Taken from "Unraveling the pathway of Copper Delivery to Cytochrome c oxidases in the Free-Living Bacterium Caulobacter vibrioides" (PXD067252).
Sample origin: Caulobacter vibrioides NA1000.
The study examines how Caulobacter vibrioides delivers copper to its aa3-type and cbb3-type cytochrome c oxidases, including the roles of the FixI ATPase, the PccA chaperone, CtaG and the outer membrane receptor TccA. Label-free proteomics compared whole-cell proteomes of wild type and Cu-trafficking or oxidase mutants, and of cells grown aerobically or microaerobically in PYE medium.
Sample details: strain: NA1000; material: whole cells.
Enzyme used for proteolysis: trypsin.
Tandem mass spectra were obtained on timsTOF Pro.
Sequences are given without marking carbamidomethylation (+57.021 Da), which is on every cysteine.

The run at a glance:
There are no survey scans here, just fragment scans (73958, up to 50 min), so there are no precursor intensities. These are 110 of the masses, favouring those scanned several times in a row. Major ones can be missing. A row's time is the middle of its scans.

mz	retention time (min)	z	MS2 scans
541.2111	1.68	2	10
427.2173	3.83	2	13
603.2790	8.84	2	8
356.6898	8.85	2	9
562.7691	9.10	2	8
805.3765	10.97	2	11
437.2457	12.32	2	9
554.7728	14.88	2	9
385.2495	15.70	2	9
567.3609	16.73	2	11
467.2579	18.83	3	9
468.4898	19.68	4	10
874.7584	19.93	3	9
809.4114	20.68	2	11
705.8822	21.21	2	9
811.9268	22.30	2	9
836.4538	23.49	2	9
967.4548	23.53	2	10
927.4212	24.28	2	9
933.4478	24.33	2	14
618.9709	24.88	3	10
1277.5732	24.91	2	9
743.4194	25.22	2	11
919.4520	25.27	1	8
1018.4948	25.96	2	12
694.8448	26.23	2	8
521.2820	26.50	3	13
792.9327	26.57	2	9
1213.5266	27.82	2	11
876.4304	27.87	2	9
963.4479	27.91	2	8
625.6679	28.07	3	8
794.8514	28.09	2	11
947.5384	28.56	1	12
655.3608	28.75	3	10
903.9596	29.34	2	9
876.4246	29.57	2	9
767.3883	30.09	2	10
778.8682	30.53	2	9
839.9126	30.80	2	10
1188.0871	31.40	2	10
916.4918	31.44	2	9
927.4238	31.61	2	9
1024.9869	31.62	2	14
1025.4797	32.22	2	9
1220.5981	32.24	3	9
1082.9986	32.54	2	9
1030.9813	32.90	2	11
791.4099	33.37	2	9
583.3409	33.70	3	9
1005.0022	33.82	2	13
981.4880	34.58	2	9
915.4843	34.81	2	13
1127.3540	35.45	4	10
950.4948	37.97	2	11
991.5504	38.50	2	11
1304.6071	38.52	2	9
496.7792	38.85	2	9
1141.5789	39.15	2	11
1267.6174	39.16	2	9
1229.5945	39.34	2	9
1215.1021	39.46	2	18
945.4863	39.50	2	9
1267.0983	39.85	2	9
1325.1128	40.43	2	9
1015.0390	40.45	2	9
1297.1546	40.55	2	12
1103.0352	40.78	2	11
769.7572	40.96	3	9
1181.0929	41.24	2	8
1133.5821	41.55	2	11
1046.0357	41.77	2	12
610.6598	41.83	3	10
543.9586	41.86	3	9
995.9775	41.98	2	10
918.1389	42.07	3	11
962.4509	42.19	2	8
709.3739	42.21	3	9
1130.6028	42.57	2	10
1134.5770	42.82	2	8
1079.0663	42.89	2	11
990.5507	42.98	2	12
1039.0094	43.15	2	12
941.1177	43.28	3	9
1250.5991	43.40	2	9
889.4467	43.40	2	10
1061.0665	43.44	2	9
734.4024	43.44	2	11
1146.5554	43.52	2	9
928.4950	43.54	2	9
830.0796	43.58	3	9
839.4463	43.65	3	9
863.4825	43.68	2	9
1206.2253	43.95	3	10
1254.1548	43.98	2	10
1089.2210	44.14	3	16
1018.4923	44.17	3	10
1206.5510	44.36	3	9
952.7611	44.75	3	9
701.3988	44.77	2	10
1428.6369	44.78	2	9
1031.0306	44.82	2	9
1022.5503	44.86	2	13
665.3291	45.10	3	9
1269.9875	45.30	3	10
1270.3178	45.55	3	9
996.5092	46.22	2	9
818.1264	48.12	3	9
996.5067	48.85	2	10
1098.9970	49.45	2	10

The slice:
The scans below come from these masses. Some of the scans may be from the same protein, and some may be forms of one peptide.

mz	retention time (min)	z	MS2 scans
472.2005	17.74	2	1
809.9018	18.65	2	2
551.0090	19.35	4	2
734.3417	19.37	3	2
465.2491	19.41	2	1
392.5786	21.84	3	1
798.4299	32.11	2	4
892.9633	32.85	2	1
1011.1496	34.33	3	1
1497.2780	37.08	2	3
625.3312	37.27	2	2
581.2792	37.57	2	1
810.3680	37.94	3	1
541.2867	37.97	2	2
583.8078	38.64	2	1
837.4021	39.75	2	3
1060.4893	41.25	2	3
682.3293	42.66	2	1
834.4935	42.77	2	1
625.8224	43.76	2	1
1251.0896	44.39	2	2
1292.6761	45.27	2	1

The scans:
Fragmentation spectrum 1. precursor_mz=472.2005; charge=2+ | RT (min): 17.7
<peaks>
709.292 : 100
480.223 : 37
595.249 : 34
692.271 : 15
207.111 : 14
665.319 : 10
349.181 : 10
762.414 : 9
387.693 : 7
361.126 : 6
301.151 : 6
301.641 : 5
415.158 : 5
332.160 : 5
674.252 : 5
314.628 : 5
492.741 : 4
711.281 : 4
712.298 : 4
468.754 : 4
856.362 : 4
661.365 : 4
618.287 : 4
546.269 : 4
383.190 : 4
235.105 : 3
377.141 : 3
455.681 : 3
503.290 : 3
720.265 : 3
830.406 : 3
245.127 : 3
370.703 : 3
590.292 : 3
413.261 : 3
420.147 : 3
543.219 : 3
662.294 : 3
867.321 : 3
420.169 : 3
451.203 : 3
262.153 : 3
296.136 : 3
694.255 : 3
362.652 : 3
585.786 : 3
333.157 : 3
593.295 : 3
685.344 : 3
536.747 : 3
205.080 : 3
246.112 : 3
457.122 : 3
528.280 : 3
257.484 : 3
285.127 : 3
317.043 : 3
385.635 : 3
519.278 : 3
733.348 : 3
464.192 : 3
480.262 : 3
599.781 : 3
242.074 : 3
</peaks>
Peak identities: 262.153 y2, 349.181 y3, 480.223 y4, 595.249 y5, 709.292 y6, 856.362 y7, 235.105 b2, 245.127 y2-NH3, 332.160 y3-NH3, 692.271 y6-NH3, 420.169 y7-NH3^2, 207.111 a2
Putative peptide: SFNDMSSR [0.99]
Source protein: Efflux pump membrane transporter (acrB2, A0A0H3C4R5)

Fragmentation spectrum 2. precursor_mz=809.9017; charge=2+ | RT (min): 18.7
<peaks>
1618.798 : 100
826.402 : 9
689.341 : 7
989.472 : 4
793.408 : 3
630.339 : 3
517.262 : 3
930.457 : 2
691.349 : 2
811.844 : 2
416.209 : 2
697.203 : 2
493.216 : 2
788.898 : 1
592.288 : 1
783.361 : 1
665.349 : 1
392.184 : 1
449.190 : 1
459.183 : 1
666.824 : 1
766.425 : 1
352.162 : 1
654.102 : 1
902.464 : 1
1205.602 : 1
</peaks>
Peak identities: 493.216 y4, 592.288 y5, 689.341 y6, 826.402 y7, 989.472 y8, 666.824 y11^2, 416.209 b4, 517.262 b5, 630.339 b6, 793.408 b7, 930.457 b8, 1618.798 precursor
Putative peptide: SKAETIYHPVGTCR [0.99]
Source protein: Choline dehydrogenase (CCNA_02725, A0A0H3CBD0)

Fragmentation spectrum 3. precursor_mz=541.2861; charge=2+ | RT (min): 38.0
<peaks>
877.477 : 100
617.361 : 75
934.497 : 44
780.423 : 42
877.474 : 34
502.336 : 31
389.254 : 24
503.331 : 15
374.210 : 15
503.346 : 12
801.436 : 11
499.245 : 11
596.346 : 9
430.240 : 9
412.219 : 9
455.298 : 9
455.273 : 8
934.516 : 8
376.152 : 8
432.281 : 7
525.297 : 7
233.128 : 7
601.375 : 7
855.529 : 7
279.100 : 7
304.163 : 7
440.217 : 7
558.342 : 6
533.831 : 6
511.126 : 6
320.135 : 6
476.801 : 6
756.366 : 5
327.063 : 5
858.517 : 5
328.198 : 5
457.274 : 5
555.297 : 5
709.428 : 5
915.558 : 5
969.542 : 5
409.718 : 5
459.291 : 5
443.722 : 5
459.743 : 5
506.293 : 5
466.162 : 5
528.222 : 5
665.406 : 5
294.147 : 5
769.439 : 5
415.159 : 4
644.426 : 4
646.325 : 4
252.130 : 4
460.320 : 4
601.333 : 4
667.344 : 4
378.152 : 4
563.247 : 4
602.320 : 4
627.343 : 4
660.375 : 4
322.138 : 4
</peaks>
Peak identities: 389.254 y3, 502.336 y4, 617.361 y5, 780.423 y6, 877.477 y7, 934.497 y8, 430.240 y7-H2O^2, 279.100 internal-YD, 376.152 internal-PYD
Putative peptide: FGPYDLTIR [0.99]
Source protein: Choline dehydrogenase (CCNA_02725, A0A0H3CBD0)

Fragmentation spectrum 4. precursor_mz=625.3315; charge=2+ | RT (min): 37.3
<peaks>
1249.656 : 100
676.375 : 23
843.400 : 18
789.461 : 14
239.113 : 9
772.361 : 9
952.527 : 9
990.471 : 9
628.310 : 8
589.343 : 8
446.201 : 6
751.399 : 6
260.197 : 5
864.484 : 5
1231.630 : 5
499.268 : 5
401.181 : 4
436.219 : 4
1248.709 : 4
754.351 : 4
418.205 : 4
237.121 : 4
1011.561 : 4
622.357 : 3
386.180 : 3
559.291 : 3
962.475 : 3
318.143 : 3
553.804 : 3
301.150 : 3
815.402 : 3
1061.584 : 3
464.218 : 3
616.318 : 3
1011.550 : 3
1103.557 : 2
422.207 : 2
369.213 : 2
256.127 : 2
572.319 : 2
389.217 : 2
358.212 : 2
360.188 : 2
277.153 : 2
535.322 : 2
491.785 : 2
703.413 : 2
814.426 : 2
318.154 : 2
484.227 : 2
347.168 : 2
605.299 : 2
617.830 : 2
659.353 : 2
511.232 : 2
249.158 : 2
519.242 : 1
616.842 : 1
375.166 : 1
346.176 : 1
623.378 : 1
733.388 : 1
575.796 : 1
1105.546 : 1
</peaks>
Peak identities: no ion series assigned
Putative peptide: no peptide assigned

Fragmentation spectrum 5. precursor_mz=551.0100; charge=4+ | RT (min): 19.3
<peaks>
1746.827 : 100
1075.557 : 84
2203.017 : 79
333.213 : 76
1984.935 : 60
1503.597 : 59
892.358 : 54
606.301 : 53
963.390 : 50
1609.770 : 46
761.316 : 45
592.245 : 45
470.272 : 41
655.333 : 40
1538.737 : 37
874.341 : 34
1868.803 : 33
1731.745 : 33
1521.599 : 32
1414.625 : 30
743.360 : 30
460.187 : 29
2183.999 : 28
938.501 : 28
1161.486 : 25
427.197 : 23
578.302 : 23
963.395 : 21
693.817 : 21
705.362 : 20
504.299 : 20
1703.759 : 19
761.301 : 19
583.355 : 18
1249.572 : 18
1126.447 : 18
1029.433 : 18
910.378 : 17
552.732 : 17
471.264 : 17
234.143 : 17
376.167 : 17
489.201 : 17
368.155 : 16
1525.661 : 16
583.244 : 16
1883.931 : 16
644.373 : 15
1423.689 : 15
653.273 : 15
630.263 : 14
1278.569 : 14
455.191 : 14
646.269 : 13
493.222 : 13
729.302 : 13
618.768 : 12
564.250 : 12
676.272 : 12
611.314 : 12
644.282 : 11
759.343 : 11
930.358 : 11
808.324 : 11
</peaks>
Peak identities: 234.143 y2, 333.213 y3, 470.272 y4, 583.355 y5, 938.501 y10, 1075.557 y11, 655.333 y13^2, 1538.737 y16, 1609.770 y17, 1746.827 y18, 1984.935 y20, 455.191 b4, 592.245 b5, 892.358 b9, 963.390 b10, 1126.447 b11, 1521.599 b16, 761.316 b16^2, 1731.745 b18, 1868.803 b19, 611.314 y12-NH3^2, 874.341 b9-H2O, 1503.597 b16-H2O, 564.250 a5, 1703.759 a18, 368.155 internal-ETH
Putative peptide: SETHHAGGDAYHGGSGPLHVSK [0.99]
Source protein: Choline dehydrogenase (CCNA_02725, A0A0H3CBD0)

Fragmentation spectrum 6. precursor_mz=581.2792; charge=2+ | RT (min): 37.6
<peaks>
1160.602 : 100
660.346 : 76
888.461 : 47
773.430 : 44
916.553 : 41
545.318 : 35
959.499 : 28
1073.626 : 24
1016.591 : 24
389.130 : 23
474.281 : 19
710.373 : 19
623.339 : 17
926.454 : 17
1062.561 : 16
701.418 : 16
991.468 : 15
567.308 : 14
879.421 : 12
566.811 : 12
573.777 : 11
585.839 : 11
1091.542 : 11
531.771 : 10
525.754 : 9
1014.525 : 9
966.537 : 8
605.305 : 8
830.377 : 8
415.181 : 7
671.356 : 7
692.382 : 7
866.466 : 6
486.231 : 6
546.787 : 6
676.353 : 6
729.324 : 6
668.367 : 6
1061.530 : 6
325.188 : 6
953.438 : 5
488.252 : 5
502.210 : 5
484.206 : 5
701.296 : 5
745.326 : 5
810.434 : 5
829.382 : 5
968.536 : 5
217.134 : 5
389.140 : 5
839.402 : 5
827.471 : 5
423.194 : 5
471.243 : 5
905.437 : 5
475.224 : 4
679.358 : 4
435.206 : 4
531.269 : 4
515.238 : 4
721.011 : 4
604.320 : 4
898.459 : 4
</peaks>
Peak identities: 474.281 y3, 545.318 y4, 660.346 y5, 773.430 y6, 888.461 y7, 959.499 y8, 389.130 b4, 502.210 b5, 471.243 y8-H2O^2, 484.206 b5-H2O, 415.181 internal-DADL
Putative peptide: SDADLDAWIR [0.99]
Source protein: Choline dehydrogenase (CCNA_02725, A0A0H3CBD0)

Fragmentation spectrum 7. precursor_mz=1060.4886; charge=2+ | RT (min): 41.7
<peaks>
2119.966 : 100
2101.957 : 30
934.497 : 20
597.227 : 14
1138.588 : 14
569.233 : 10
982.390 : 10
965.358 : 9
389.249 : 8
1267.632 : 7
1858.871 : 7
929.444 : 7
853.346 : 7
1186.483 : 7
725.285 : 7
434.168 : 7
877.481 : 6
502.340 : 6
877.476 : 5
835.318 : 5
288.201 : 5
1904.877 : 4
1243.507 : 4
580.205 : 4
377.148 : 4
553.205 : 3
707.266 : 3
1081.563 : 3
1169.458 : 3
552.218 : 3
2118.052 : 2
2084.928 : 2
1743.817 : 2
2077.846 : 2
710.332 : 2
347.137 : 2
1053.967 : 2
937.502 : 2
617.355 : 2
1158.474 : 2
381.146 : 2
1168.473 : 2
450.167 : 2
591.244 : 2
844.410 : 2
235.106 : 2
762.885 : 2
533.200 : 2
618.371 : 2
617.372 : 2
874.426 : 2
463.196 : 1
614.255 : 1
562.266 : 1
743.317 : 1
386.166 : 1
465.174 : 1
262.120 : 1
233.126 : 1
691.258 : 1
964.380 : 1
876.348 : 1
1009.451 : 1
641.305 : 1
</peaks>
Relative to scan 3, the neutral mass is about 1038.40 Da heavier. Shared peaks include that scan's y3, y4, y5, y7 and y8.
Peak identities: 288.201 y2, 389.249 y3, 502.340 y4, 617.355 y5, 877.476 y7, 934.497 y8, 1081.563 y9, 1138.588 y10, 1267.632 y11, 1743.817 y15, 929.444 y16^2, 377.148 b3, 434.168 b4, 597.227 b5, 725.285 b6, 853.346 b7, 982.390 b8, 1186.483 b10, 1243.507 b11, 580.205 b5-NH3, 707.266 b6-H2O, 964.380 b8-H2O, 965.358 b8-NH3, 1168.473 b10-H2O, 1169.458 b10-NH3, 235.106 a2, 569.233 a5, 2119.966 precursor, 262.120 internal-FN, 386.166 internal-QQE, 463.196 internal-NGYQ
Putative peptide: DFNGYQQEGFGPYDLTIR [0.99]
Source protein: Choline dehydrogenase (CCNA_02725, A0A0H3CBD0)

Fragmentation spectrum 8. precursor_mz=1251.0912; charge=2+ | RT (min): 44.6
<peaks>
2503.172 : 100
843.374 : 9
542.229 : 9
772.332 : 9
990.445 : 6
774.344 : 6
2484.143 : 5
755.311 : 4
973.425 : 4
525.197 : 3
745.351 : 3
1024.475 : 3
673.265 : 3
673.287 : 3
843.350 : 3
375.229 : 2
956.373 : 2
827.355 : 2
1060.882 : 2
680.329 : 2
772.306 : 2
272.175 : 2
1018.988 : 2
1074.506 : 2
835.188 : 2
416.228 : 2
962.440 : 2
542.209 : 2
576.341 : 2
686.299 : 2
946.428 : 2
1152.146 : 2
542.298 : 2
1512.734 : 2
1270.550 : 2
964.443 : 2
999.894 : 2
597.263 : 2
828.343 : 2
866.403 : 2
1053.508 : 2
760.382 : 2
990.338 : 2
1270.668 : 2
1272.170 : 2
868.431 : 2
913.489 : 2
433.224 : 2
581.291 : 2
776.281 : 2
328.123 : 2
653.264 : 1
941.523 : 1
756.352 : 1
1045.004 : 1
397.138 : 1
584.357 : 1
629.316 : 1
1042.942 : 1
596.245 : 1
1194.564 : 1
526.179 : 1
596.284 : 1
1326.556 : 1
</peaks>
Peak identities: 272.175 y2, 416.228 y4, 680.329 y6, 866.403 y7, 1024.475 y9, 756.352 y14^2, 542.229 b5, 673.265 b6, 772.332 b7, 843.374 b8, 990.445 b9, 397.138 b4-NH3, 525.197 b5-NH3, 755.311 b7-NH3, 973.425 b9-NH3, 962.440 a9
Putative peptide: NNQGQMVAFPAFATASWTYGSPR [0.90]
Source protein: Efflux pump membrane transporter (acrB2, A0A0H3C4R5)

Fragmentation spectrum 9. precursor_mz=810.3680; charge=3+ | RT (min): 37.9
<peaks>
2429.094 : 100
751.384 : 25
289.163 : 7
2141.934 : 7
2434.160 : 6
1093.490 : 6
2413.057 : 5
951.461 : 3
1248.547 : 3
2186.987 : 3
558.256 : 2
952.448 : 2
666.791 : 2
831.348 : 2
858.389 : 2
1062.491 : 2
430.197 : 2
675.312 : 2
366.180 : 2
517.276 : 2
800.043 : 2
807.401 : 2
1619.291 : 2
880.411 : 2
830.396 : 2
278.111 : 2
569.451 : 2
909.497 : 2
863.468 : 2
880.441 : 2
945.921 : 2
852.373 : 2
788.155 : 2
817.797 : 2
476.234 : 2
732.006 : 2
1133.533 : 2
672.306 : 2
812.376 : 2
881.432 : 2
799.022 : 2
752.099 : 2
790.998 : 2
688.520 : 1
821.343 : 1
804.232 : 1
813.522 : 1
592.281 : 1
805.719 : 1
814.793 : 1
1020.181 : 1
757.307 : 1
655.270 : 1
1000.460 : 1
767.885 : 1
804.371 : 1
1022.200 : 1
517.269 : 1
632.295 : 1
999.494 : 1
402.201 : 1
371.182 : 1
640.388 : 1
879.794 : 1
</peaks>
Peak identities: 289.163 y2, 517.276 y4, 751.384 y6, 880.441 y7, 951.461 y8, 476.234 y8^2, 1000.460 y16^2, 1093.490 y18^2, 430.197 b4, 558.256 b5, 672.306 b6, 858.389 b7, 1248.547 b10, 675.312 b11^2, 1062.491 y9-H2O, 655.270 b6-NH3, 666.791 b11-NH3^2, 831.348 b14-NH3^2, 402.201 a4, 804.371 precursor-H2O^3, 2429.094 precursor, 366.180 internal-HLD
Putative peptide: DKGEQNWGFWTEAEPHLDNR [0.99]
Source protein: Choline dehydrogenase (CCNA_02725, A0A0H3CBD0)

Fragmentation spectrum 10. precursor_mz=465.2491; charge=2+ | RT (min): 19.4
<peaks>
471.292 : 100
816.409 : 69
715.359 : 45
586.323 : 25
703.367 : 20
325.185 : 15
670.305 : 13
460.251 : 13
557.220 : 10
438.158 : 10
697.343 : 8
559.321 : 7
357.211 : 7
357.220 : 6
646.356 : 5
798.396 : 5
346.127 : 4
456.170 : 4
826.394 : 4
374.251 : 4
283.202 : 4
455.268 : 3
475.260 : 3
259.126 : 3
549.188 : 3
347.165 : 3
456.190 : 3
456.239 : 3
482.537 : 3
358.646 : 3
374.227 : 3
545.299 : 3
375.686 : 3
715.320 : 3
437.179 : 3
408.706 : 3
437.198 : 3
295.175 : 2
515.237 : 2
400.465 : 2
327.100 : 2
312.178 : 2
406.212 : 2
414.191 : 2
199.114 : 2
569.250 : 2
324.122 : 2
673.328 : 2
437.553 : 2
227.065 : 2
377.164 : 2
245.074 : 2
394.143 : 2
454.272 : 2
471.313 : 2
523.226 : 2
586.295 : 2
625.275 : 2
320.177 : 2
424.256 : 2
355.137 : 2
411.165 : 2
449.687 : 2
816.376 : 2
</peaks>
Peak identities: 471.292 y4, 586.323 y5, 715.359 y6, 816.409 y7, 408.706 y7^2, 670.305 b6, 357.211 y3-NH3, 454.272 y4-NH3, 697.343 y6-H2O, 798.396 y7-H2O, 456.239 precursor-H2O^2, 227.065 internal-ED-H2O, 245.074 internal-ED, 325.185 internal-PNI, 346.127 internal-TED, 456.170 internal-EDPN
Putative peptide: LTEDPNIK [0.99]
Source protein: Choline dehydrogenase (CCNA_02725, A0A0H3CBD0)

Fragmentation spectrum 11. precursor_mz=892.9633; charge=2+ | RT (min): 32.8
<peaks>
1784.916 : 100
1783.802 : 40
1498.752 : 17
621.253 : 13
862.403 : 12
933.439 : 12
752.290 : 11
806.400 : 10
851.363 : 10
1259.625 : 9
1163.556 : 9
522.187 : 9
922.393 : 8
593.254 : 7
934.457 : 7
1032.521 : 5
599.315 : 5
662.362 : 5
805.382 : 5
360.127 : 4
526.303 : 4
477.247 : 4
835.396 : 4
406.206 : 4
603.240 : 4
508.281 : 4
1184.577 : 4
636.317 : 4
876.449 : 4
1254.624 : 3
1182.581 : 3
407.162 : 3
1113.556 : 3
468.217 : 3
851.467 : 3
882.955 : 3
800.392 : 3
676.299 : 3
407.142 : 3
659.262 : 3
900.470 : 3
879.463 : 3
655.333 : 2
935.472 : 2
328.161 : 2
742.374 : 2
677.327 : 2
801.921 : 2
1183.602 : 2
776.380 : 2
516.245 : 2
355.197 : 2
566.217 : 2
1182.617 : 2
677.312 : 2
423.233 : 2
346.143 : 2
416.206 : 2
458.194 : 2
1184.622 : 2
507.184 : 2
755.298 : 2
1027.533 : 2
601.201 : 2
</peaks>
Peak identities: 835.396 y7, 934.457 y8, 1259.625 y11, 1498.752 y14, 800.392 y15^2, 526.303 b6, 851.467 b9, 458.194 y4-H2O, 621.253 y5-H2O, 516.245 y9-H2O^2, 508.281 b6-H2O, 1784.916 precursor
Putative peptide: GKTPAAPLDVPVYEDGR [0.90]
Source protein: Choline dehydrogenase (CCNA_02725, A0A0H3CBD0)
Probably co-isolated: YGDADVMVAGGAEAAVCK, charge 2, m/z 892.40; its peaks: 477.247 y4, 677.327 y6, 752.290 b7, 805.382 y8, 851.363 b8, 862.403 y9, 922.393 b9, 933.439 y10, 1163.556 y12

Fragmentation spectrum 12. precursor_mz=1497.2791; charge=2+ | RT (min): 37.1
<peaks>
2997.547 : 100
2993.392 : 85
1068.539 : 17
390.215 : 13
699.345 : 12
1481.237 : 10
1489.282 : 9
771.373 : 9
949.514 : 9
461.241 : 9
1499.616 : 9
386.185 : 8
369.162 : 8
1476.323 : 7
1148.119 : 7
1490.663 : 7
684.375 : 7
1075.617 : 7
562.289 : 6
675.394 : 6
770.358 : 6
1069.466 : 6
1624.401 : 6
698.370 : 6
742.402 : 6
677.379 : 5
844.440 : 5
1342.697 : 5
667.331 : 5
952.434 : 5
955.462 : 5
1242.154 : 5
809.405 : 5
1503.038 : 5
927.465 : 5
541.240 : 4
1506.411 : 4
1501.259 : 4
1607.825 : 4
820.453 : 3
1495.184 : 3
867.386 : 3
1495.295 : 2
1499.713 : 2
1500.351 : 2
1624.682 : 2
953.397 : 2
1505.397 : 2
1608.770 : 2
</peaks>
Peak identities: 390.215 y3, 461.241 y4, 562.289 y5, 1148.119 y24^2, 699.345 b7, 955.462 b10, 1068.539 b11, 1607.825 b17, 809.405 b9-H2O, 927.465 a10
Putative peptide: AQNAQVSAGQIGGTPNLPGTGLNATITAQSR [0.60]; else something else [0.40]
Source protein: Efflux pump membrane transporter (acrB2, A0A0H3C4R5), if the peptide is right

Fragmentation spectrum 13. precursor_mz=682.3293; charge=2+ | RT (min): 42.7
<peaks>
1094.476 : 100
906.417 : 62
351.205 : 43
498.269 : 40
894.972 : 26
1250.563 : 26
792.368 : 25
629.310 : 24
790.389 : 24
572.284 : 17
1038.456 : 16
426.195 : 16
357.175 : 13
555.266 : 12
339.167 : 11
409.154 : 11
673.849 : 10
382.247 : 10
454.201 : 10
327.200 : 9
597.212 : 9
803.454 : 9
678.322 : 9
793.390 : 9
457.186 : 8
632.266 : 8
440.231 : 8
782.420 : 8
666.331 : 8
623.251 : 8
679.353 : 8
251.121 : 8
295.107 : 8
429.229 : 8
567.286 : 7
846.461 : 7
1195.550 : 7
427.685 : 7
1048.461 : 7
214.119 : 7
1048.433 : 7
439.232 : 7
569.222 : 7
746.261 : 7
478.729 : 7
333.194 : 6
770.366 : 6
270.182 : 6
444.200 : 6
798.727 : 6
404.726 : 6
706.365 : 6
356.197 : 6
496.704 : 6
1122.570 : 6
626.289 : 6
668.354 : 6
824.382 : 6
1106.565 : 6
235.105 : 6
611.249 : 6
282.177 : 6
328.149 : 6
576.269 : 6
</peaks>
Peak identities: 351.205 y3, 498.269 y4, 629.310 y5, 792.368 y6, 906.417 y7, 1094.476 y9, 1250.563 y11, 270.182 b3, 327.200 b4, 572.284 b6, 440.231 b5-H2O, 555.266 b6-NH3, 214.119 internal-GVG, 409.154 internal-MNY
Putative peptide: LGVGMNYMFFGK [0.99]
Source protein: Choline dehydrogenase (CCNA_02725, A0A0H3CBD0)

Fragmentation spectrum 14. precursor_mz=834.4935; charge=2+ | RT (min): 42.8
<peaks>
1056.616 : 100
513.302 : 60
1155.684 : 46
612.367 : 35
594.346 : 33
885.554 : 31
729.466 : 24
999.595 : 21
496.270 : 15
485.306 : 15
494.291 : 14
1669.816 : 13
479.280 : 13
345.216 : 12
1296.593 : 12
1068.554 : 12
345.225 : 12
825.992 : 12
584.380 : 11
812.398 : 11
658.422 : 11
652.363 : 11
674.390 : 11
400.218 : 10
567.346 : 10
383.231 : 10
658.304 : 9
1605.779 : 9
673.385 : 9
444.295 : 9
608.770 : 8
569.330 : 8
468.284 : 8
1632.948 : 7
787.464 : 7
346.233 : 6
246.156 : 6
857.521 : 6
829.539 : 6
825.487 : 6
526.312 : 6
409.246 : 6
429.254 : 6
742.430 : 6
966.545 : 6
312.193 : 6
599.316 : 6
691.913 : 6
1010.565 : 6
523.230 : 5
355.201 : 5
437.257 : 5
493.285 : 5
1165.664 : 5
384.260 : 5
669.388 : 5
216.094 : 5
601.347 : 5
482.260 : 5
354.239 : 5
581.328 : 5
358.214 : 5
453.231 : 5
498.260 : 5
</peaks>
Peak identities: 246.156 y2, 345.225 y3, 444.295 y4, 658.422 y6, 729.466 y7, 885.554 y9, 999.595 y10, 1056.616 y11, 1155.684 y12, 691.913 y14^2, 742.430 y15^2, 400.218 b4, 513.302 b5, 612.367 b6, 669.388 b7, 1010.565 b11, 569.330 y12-H2O^2, 496.270 b5-NH3, 652.363 b7-NH3, 485.306 a5, 584.380 a6, 825.487 precursor-H2O^2, 825.992 precursor-NH3^2
Putative peptide: ALTNLVGNGVATLVVAR [0.99]
Source protein: C4-dicarboxylate transport protein (dctA, B8H0N0)

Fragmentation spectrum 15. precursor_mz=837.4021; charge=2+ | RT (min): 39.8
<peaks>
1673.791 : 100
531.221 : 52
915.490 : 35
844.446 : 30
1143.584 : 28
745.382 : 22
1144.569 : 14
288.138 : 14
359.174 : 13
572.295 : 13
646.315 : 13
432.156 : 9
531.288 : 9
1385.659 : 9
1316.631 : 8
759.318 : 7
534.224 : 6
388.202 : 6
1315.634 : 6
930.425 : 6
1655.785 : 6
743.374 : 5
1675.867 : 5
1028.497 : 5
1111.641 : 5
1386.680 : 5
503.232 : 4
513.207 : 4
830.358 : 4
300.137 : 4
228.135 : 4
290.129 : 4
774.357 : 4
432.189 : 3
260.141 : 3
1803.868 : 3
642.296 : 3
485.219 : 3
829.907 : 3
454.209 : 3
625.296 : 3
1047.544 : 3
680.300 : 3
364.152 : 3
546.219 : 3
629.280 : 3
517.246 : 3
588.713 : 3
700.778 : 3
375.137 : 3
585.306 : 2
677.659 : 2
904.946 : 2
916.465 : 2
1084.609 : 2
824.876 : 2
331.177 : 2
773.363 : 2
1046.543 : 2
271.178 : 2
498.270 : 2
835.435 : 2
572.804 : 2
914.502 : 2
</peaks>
Peak identities: 531.288 y4, 646.315 y5, 745.382 y6, 844.446 y7, 915.490 y8, 1046.543 y9, 1143.584 y10, 572.295 y10^2, 1315.634 y12, 1386.680 y13, 743.374 y14^2, 288.138 b3, 359.174 b4, 531.221 b6, 759.318 b8, 830.358 b9, 1028.497 b11, 271.178 y2-NH3, 629.280 y5-NH3, 513.207 b6-H2O, 260.141 a3, 503.232 a6, 1673.791 precursor, 228.135 internal-GVA, 300.137 internal-PMA, 1047.544 y9+i, 1316.631 y12+i
Putative peptide: MGVAGDPMAVVDDQLR [0.99]
Source protein: Choline dehydrogenase (CCNA_02725, A0A0H3CBD0)

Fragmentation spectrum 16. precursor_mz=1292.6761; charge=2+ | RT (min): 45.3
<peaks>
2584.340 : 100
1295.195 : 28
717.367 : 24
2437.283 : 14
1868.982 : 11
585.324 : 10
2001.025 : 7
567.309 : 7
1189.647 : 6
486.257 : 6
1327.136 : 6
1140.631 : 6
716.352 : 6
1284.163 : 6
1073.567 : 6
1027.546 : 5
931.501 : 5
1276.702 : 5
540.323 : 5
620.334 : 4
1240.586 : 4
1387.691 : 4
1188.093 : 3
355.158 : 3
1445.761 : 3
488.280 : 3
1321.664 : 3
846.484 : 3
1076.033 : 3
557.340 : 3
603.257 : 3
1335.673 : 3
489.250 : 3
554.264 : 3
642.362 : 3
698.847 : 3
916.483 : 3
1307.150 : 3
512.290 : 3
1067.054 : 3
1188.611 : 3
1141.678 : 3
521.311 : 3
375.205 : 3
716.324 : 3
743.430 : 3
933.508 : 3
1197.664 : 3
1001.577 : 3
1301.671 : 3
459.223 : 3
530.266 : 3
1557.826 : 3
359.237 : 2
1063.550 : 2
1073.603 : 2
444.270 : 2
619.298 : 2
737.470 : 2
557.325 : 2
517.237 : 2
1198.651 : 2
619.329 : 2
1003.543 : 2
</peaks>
Peak identities: 375.205 y3, 488.280 y4, 619.329 y5, 1387.691 y13, 1557.826 y15, 1868.982 y18, 486.257 b5, 585.324 b6, 716.352 b7, 1027.546 b10, 1140.631 b11, 1197.664 b12, 567.309 b6-H2O, 557.325 a6, 1284.163 precursor-NH3^2, 2584.340 precursor
Putative peptide: VIDASVMPTLIGGNTNAPTIMIAER [0.90]
Source protein: Choline dehydrogenase (CCNA_02725, A0A0H3CBD0)

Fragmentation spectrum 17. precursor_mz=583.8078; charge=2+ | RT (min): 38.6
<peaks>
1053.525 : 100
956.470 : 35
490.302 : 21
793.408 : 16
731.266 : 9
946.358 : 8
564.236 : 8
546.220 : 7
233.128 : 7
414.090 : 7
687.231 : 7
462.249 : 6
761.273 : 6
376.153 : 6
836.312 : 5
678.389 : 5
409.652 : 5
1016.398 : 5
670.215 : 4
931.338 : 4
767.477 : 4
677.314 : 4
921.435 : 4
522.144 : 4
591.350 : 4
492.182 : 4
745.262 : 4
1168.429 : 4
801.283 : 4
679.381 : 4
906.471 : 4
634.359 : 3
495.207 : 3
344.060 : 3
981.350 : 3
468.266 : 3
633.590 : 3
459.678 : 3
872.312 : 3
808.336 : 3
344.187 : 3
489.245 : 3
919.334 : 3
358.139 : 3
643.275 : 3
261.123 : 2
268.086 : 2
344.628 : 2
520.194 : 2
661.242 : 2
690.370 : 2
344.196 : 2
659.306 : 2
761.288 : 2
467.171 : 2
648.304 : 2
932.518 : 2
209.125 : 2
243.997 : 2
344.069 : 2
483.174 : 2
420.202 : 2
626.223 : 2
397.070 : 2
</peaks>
Peak identities: 490.302 y4, 591.350 y5, 793.408 y7, 956.470 y8, 1053.525 y9, 677.314 b6, 921.435 b8, 659.306 b6-H2O, 233.128 internal-PY-CO, 261.123 internal-PY, 344.196 internal-PFV, 376.153 internal-PYD
Putative peptide: IPYDSTPFVK [0.99]
Source protein: Efflux pump membrane transporter (acrB2, A0A0H3C4R5)

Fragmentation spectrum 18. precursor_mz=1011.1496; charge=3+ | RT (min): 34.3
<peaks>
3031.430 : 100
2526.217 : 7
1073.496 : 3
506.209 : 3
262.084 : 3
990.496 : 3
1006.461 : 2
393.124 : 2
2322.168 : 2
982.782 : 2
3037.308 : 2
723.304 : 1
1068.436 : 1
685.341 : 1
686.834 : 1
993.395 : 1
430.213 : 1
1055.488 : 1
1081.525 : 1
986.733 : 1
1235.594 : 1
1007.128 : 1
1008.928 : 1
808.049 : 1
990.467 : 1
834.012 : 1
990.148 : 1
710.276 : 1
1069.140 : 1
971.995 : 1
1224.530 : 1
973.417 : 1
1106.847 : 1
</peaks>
Peak identities: 2322.168 y22, 2526.217 y24, 262.084 b2, 393.124 b3, 506.209 b4, 3031.430 precursor
Putative peptide: NM[Oxidation]MLGM[Oxidation]ASQDPSLVGVRPNGQDDTPQLK [0.55]; else something else [0.45]
Source protein: Efflux pump membrane transporter (acrB2, A0A0H3C4R5), if the peptide is right

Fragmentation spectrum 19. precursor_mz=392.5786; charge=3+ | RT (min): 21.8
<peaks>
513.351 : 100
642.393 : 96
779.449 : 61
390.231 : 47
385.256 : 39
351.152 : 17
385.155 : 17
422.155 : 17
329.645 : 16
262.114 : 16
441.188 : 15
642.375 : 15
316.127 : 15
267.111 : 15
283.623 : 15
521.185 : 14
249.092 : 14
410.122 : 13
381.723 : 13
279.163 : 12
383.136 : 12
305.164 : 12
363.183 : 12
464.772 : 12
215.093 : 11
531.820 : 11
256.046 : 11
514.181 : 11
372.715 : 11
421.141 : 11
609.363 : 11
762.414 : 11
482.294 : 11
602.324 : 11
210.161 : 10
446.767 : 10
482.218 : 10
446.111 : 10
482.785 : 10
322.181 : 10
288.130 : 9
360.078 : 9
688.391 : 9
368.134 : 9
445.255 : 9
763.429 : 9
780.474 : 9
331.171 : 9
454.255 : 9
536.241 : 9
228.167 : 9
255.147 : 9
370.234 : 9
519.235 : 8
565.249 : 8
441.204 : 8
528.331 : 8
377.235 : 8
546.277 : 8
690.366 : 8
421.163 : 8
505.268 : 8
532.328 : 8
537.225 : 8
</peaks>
Peak identities: 385.256 y3, 513.351 y4, 642.393 y5, 779.449 y6, 390.231 y6^2, 446.767 y7^2, 482.294 y8^2, 531.820 y9^2, 762.414 y6-NH3, 381.723 y6-NH3^2, 267.111 internal-HE
Putative peptide: LVAIHEKPLR [0.99]
Source protein: RNA polymerase sigma factor (CCNA_01718, A0A0H3C8T2)

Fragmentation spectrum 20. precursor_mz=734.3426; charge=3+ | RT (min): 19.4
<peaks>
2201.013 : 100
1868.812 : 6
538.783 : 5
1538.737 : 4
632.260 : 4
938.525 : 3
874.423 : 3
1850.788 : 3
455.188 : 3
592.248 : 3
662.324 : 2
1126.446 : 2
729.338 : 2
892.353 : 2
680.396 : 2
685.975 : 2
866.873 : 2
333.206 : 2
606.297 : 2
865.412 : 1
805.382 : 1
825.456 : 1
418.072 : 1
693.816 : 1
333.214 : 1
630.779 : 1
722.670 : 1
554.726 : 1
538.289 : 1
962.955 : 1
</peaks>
The same neutral mass as scan 5, in a different charge state and at about the same time. Shared peaks include that scan's b4, b5, b9, b11, b19, y3 and y16.
Peak identities: 333.214 y3, 680.396 y6, 538.289 y11^2, 1538.737 y16, 805.382 y17^2, 455.188 b4, 592.248 b5, 892.353 b9, 1126.446 b11, 632.260 b12^2, 1868.812 b19, 865.412 y18-NH3^2, 554.726 b11-H2O^2, 1850.788 b19-H2O, 2201.013 precursor
Putative peptide: SETHHAGGDAYHGGSGPLHVSK [0.90]
Source protein: Choline dehydrogenase (CCNA_02725, A0A0H3CBD0)

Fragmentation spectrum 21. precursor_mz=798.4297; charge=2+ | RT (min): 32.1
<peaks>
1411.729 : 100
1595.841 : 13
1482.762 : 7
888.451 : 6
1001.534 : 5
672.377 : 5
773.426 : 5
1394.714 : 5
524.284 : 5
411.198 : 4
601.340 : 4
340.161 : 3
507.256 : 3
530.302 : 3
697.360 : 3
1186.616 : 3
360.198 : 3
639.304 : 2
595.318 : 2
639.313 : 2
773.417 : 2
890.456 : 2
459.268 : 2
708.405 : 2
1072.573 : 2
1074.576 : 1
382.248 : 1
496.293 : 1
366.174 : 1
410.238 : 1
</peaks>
Peak identities: 360.198 y3, 459.268 y4, 530.302 y5, 601.340 y6, 672.377 y7, 773.426 y8, 888.451 y9, 1001.534 y10, 1072.573 y11, 1186.616 y12, 1411.729 y15, 1482.762 y16, 410.238 b5, 524.284 b6, 595.318 b7, 708.405 b8, 697.360 y15-H2O^2, 507.256 b6-NH3, 1595.841 precursor, 340.161 internal-PGAN, 411.198 internal-PGANA
Putative peptide: LAPGANALDTAAAVNAR [0.99]
Source protein: Efflux pump membrane transporter (acrB2, A0A0H3C4R5)

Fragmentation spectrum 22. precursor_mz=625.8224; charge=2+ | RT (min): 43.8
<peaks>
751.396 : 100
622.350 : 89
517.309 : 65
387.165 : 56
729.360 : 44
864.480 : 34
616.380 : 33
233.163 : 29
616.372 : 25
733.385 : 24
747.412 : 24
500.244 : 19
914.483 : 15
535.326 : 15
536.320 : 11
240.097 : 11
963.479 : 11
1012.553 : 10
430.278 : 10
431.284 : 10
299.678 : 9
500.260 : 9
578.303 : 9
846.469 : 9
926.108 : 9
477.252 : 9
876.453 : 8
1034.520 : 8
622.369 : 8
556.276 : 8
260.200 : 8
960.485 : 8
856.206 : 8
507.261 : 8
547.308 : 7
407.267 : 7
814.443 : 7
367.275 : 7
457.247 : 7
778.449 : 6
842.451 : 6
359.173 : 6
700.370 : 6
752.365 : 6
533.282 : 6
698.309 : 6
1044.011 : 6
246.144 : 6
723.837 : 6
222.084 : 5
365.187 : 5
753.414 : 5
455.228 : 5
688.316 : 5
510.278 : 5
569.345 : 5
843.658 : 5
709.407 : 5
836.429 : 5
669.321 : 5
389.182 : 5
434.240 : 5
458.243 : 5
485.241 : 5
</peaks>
Peak identities: 260.200 y2, 407.267 y3, 535.326 y5, 622.350 y6, 751.396 y7, 864.480 y8, 240.097 b2, 387.165 b3, 500.244 b4, 733.385 y7-H2O, 846.469 y8-H2O, 222.084 b2-H2O, 698.309 b6-H2O, 359.173 a3
Putative peptide: [Gln->pyro-Glu]-QQFLESGAFLK [0.99]
Source protein: Choline dehydrogenase (CCNA_02725, A0A0H3CBD0)
Probably co-isolated: AGLKPM[Oxidation]DLASEMVSALAR, charge 3, m/z 625.99; its peaks: 430.278 y4, 517.309 y5, 616.372 y6, 729.360 b7, 747.412 y7, 876.453 y8, 1034.520 y10

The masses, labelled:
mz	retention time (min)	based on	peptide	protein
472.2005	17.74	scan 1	SFNDMSSR	acrB2
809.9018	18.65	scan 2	SKAETIYHPVGTCR	Choline dehydrogenase (A0A0H3CBD0)
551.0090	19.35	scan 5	SETHHAGGDAYHGGSGPLHVSK	Choline dehydrogenase (A0A0H3CBD0)
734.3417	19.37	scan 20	SETHHAGGDAYHGGSGPLHVSK	Choline dehydrogenase (A0A0H3CBD0)
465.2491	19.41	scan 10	LTEDPNIK	Choline dehydrogenase (A0A0H3CBD0)
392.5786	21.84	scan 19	LVAIHEKPLR	RNA polymerase sigma factor (A0A0H3C8T2)
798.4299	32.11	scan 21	LAPGANALDTAAAVNAR	acrB2
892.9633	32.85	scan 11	GKTPAAPLDVPVYEDGR	Choline dehydrogenase (A0A0H3CBD0)
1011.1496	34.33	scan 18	NM[Oxidation]MLGM[Oxidation]ASQDPSLVGVRPNGQDDTPQLK (uncertain)	acrB2, if the peptide is right
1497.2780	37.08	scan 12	AQNAQVSAGQIGGTPNLPGTGLNATITAQSR (uncertain)	acrB2, if the peptide is right
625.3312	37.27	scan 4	not assigned	-
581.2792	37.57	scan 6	SDADLDAWIR	Choline dehydrogenase (A0A0H3CBD0)
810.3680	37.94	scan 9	DKGEQNWGFWTEAEPHLDNR	Choline dehydrogenase (A0A0H3CBD0)
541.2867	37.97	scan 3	FGPYDLTIR	Choline dehydrogenase (A0A0H3CBD0)
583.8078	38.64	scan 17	IPYDSTPFVK	acrB2
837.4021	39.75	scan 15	MGVAGDPMAVVDDQLR	Choline dehydrogenase (A0A0H3CBD0)
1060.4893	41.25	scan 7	DFNGYQQEGFGPYDLTIR	Choline dehydrogenase (A0A0H3CBD0)
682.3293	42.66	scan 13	LGVGMNYMFFGK	Choline dehydrogenase (A0A0H3CBD0)
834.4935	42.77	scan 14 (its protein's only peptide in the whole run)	ALTNLVGNGVATLVVAR	dctA (rests on one peptide)
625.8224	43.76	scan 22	[Gln->pyro-Glu]-QQFLESGAFLK	Choline dehydrogenase (A0A0H3CBD0)
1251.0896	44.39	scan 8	NNQGQMVAFPAFATASWTYGSPR	acrB2
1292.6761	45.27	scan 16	VIDASVMPTLIGGNTNAPTIMIAER	Choline dehydrogenase (A0A0H3CBD0)

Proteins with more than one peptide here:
- Scans 1, 8, 17 and 21: 4 peptides of Efflux pump membrane transporter (acrB2, A0A0H3C4R5). These scans cover residues 294-310, 326-335, 519-526 and 792-814 of its 1051 residues. Scans 12 and 18 may belong here too.
- Scans 2, 3, 5, 6, 7, 9, 10, 11, 13, 15, 16, 20 and 22: 12 peptides of Choline dehydrogenase (CCNA_02725, A0A0H3CBD0). These scans cover residues 24-31, 58-77, 129-150, 175-192, 323-334, 339-349, 455-494, 503-527 and 534-550 of its 555 residues.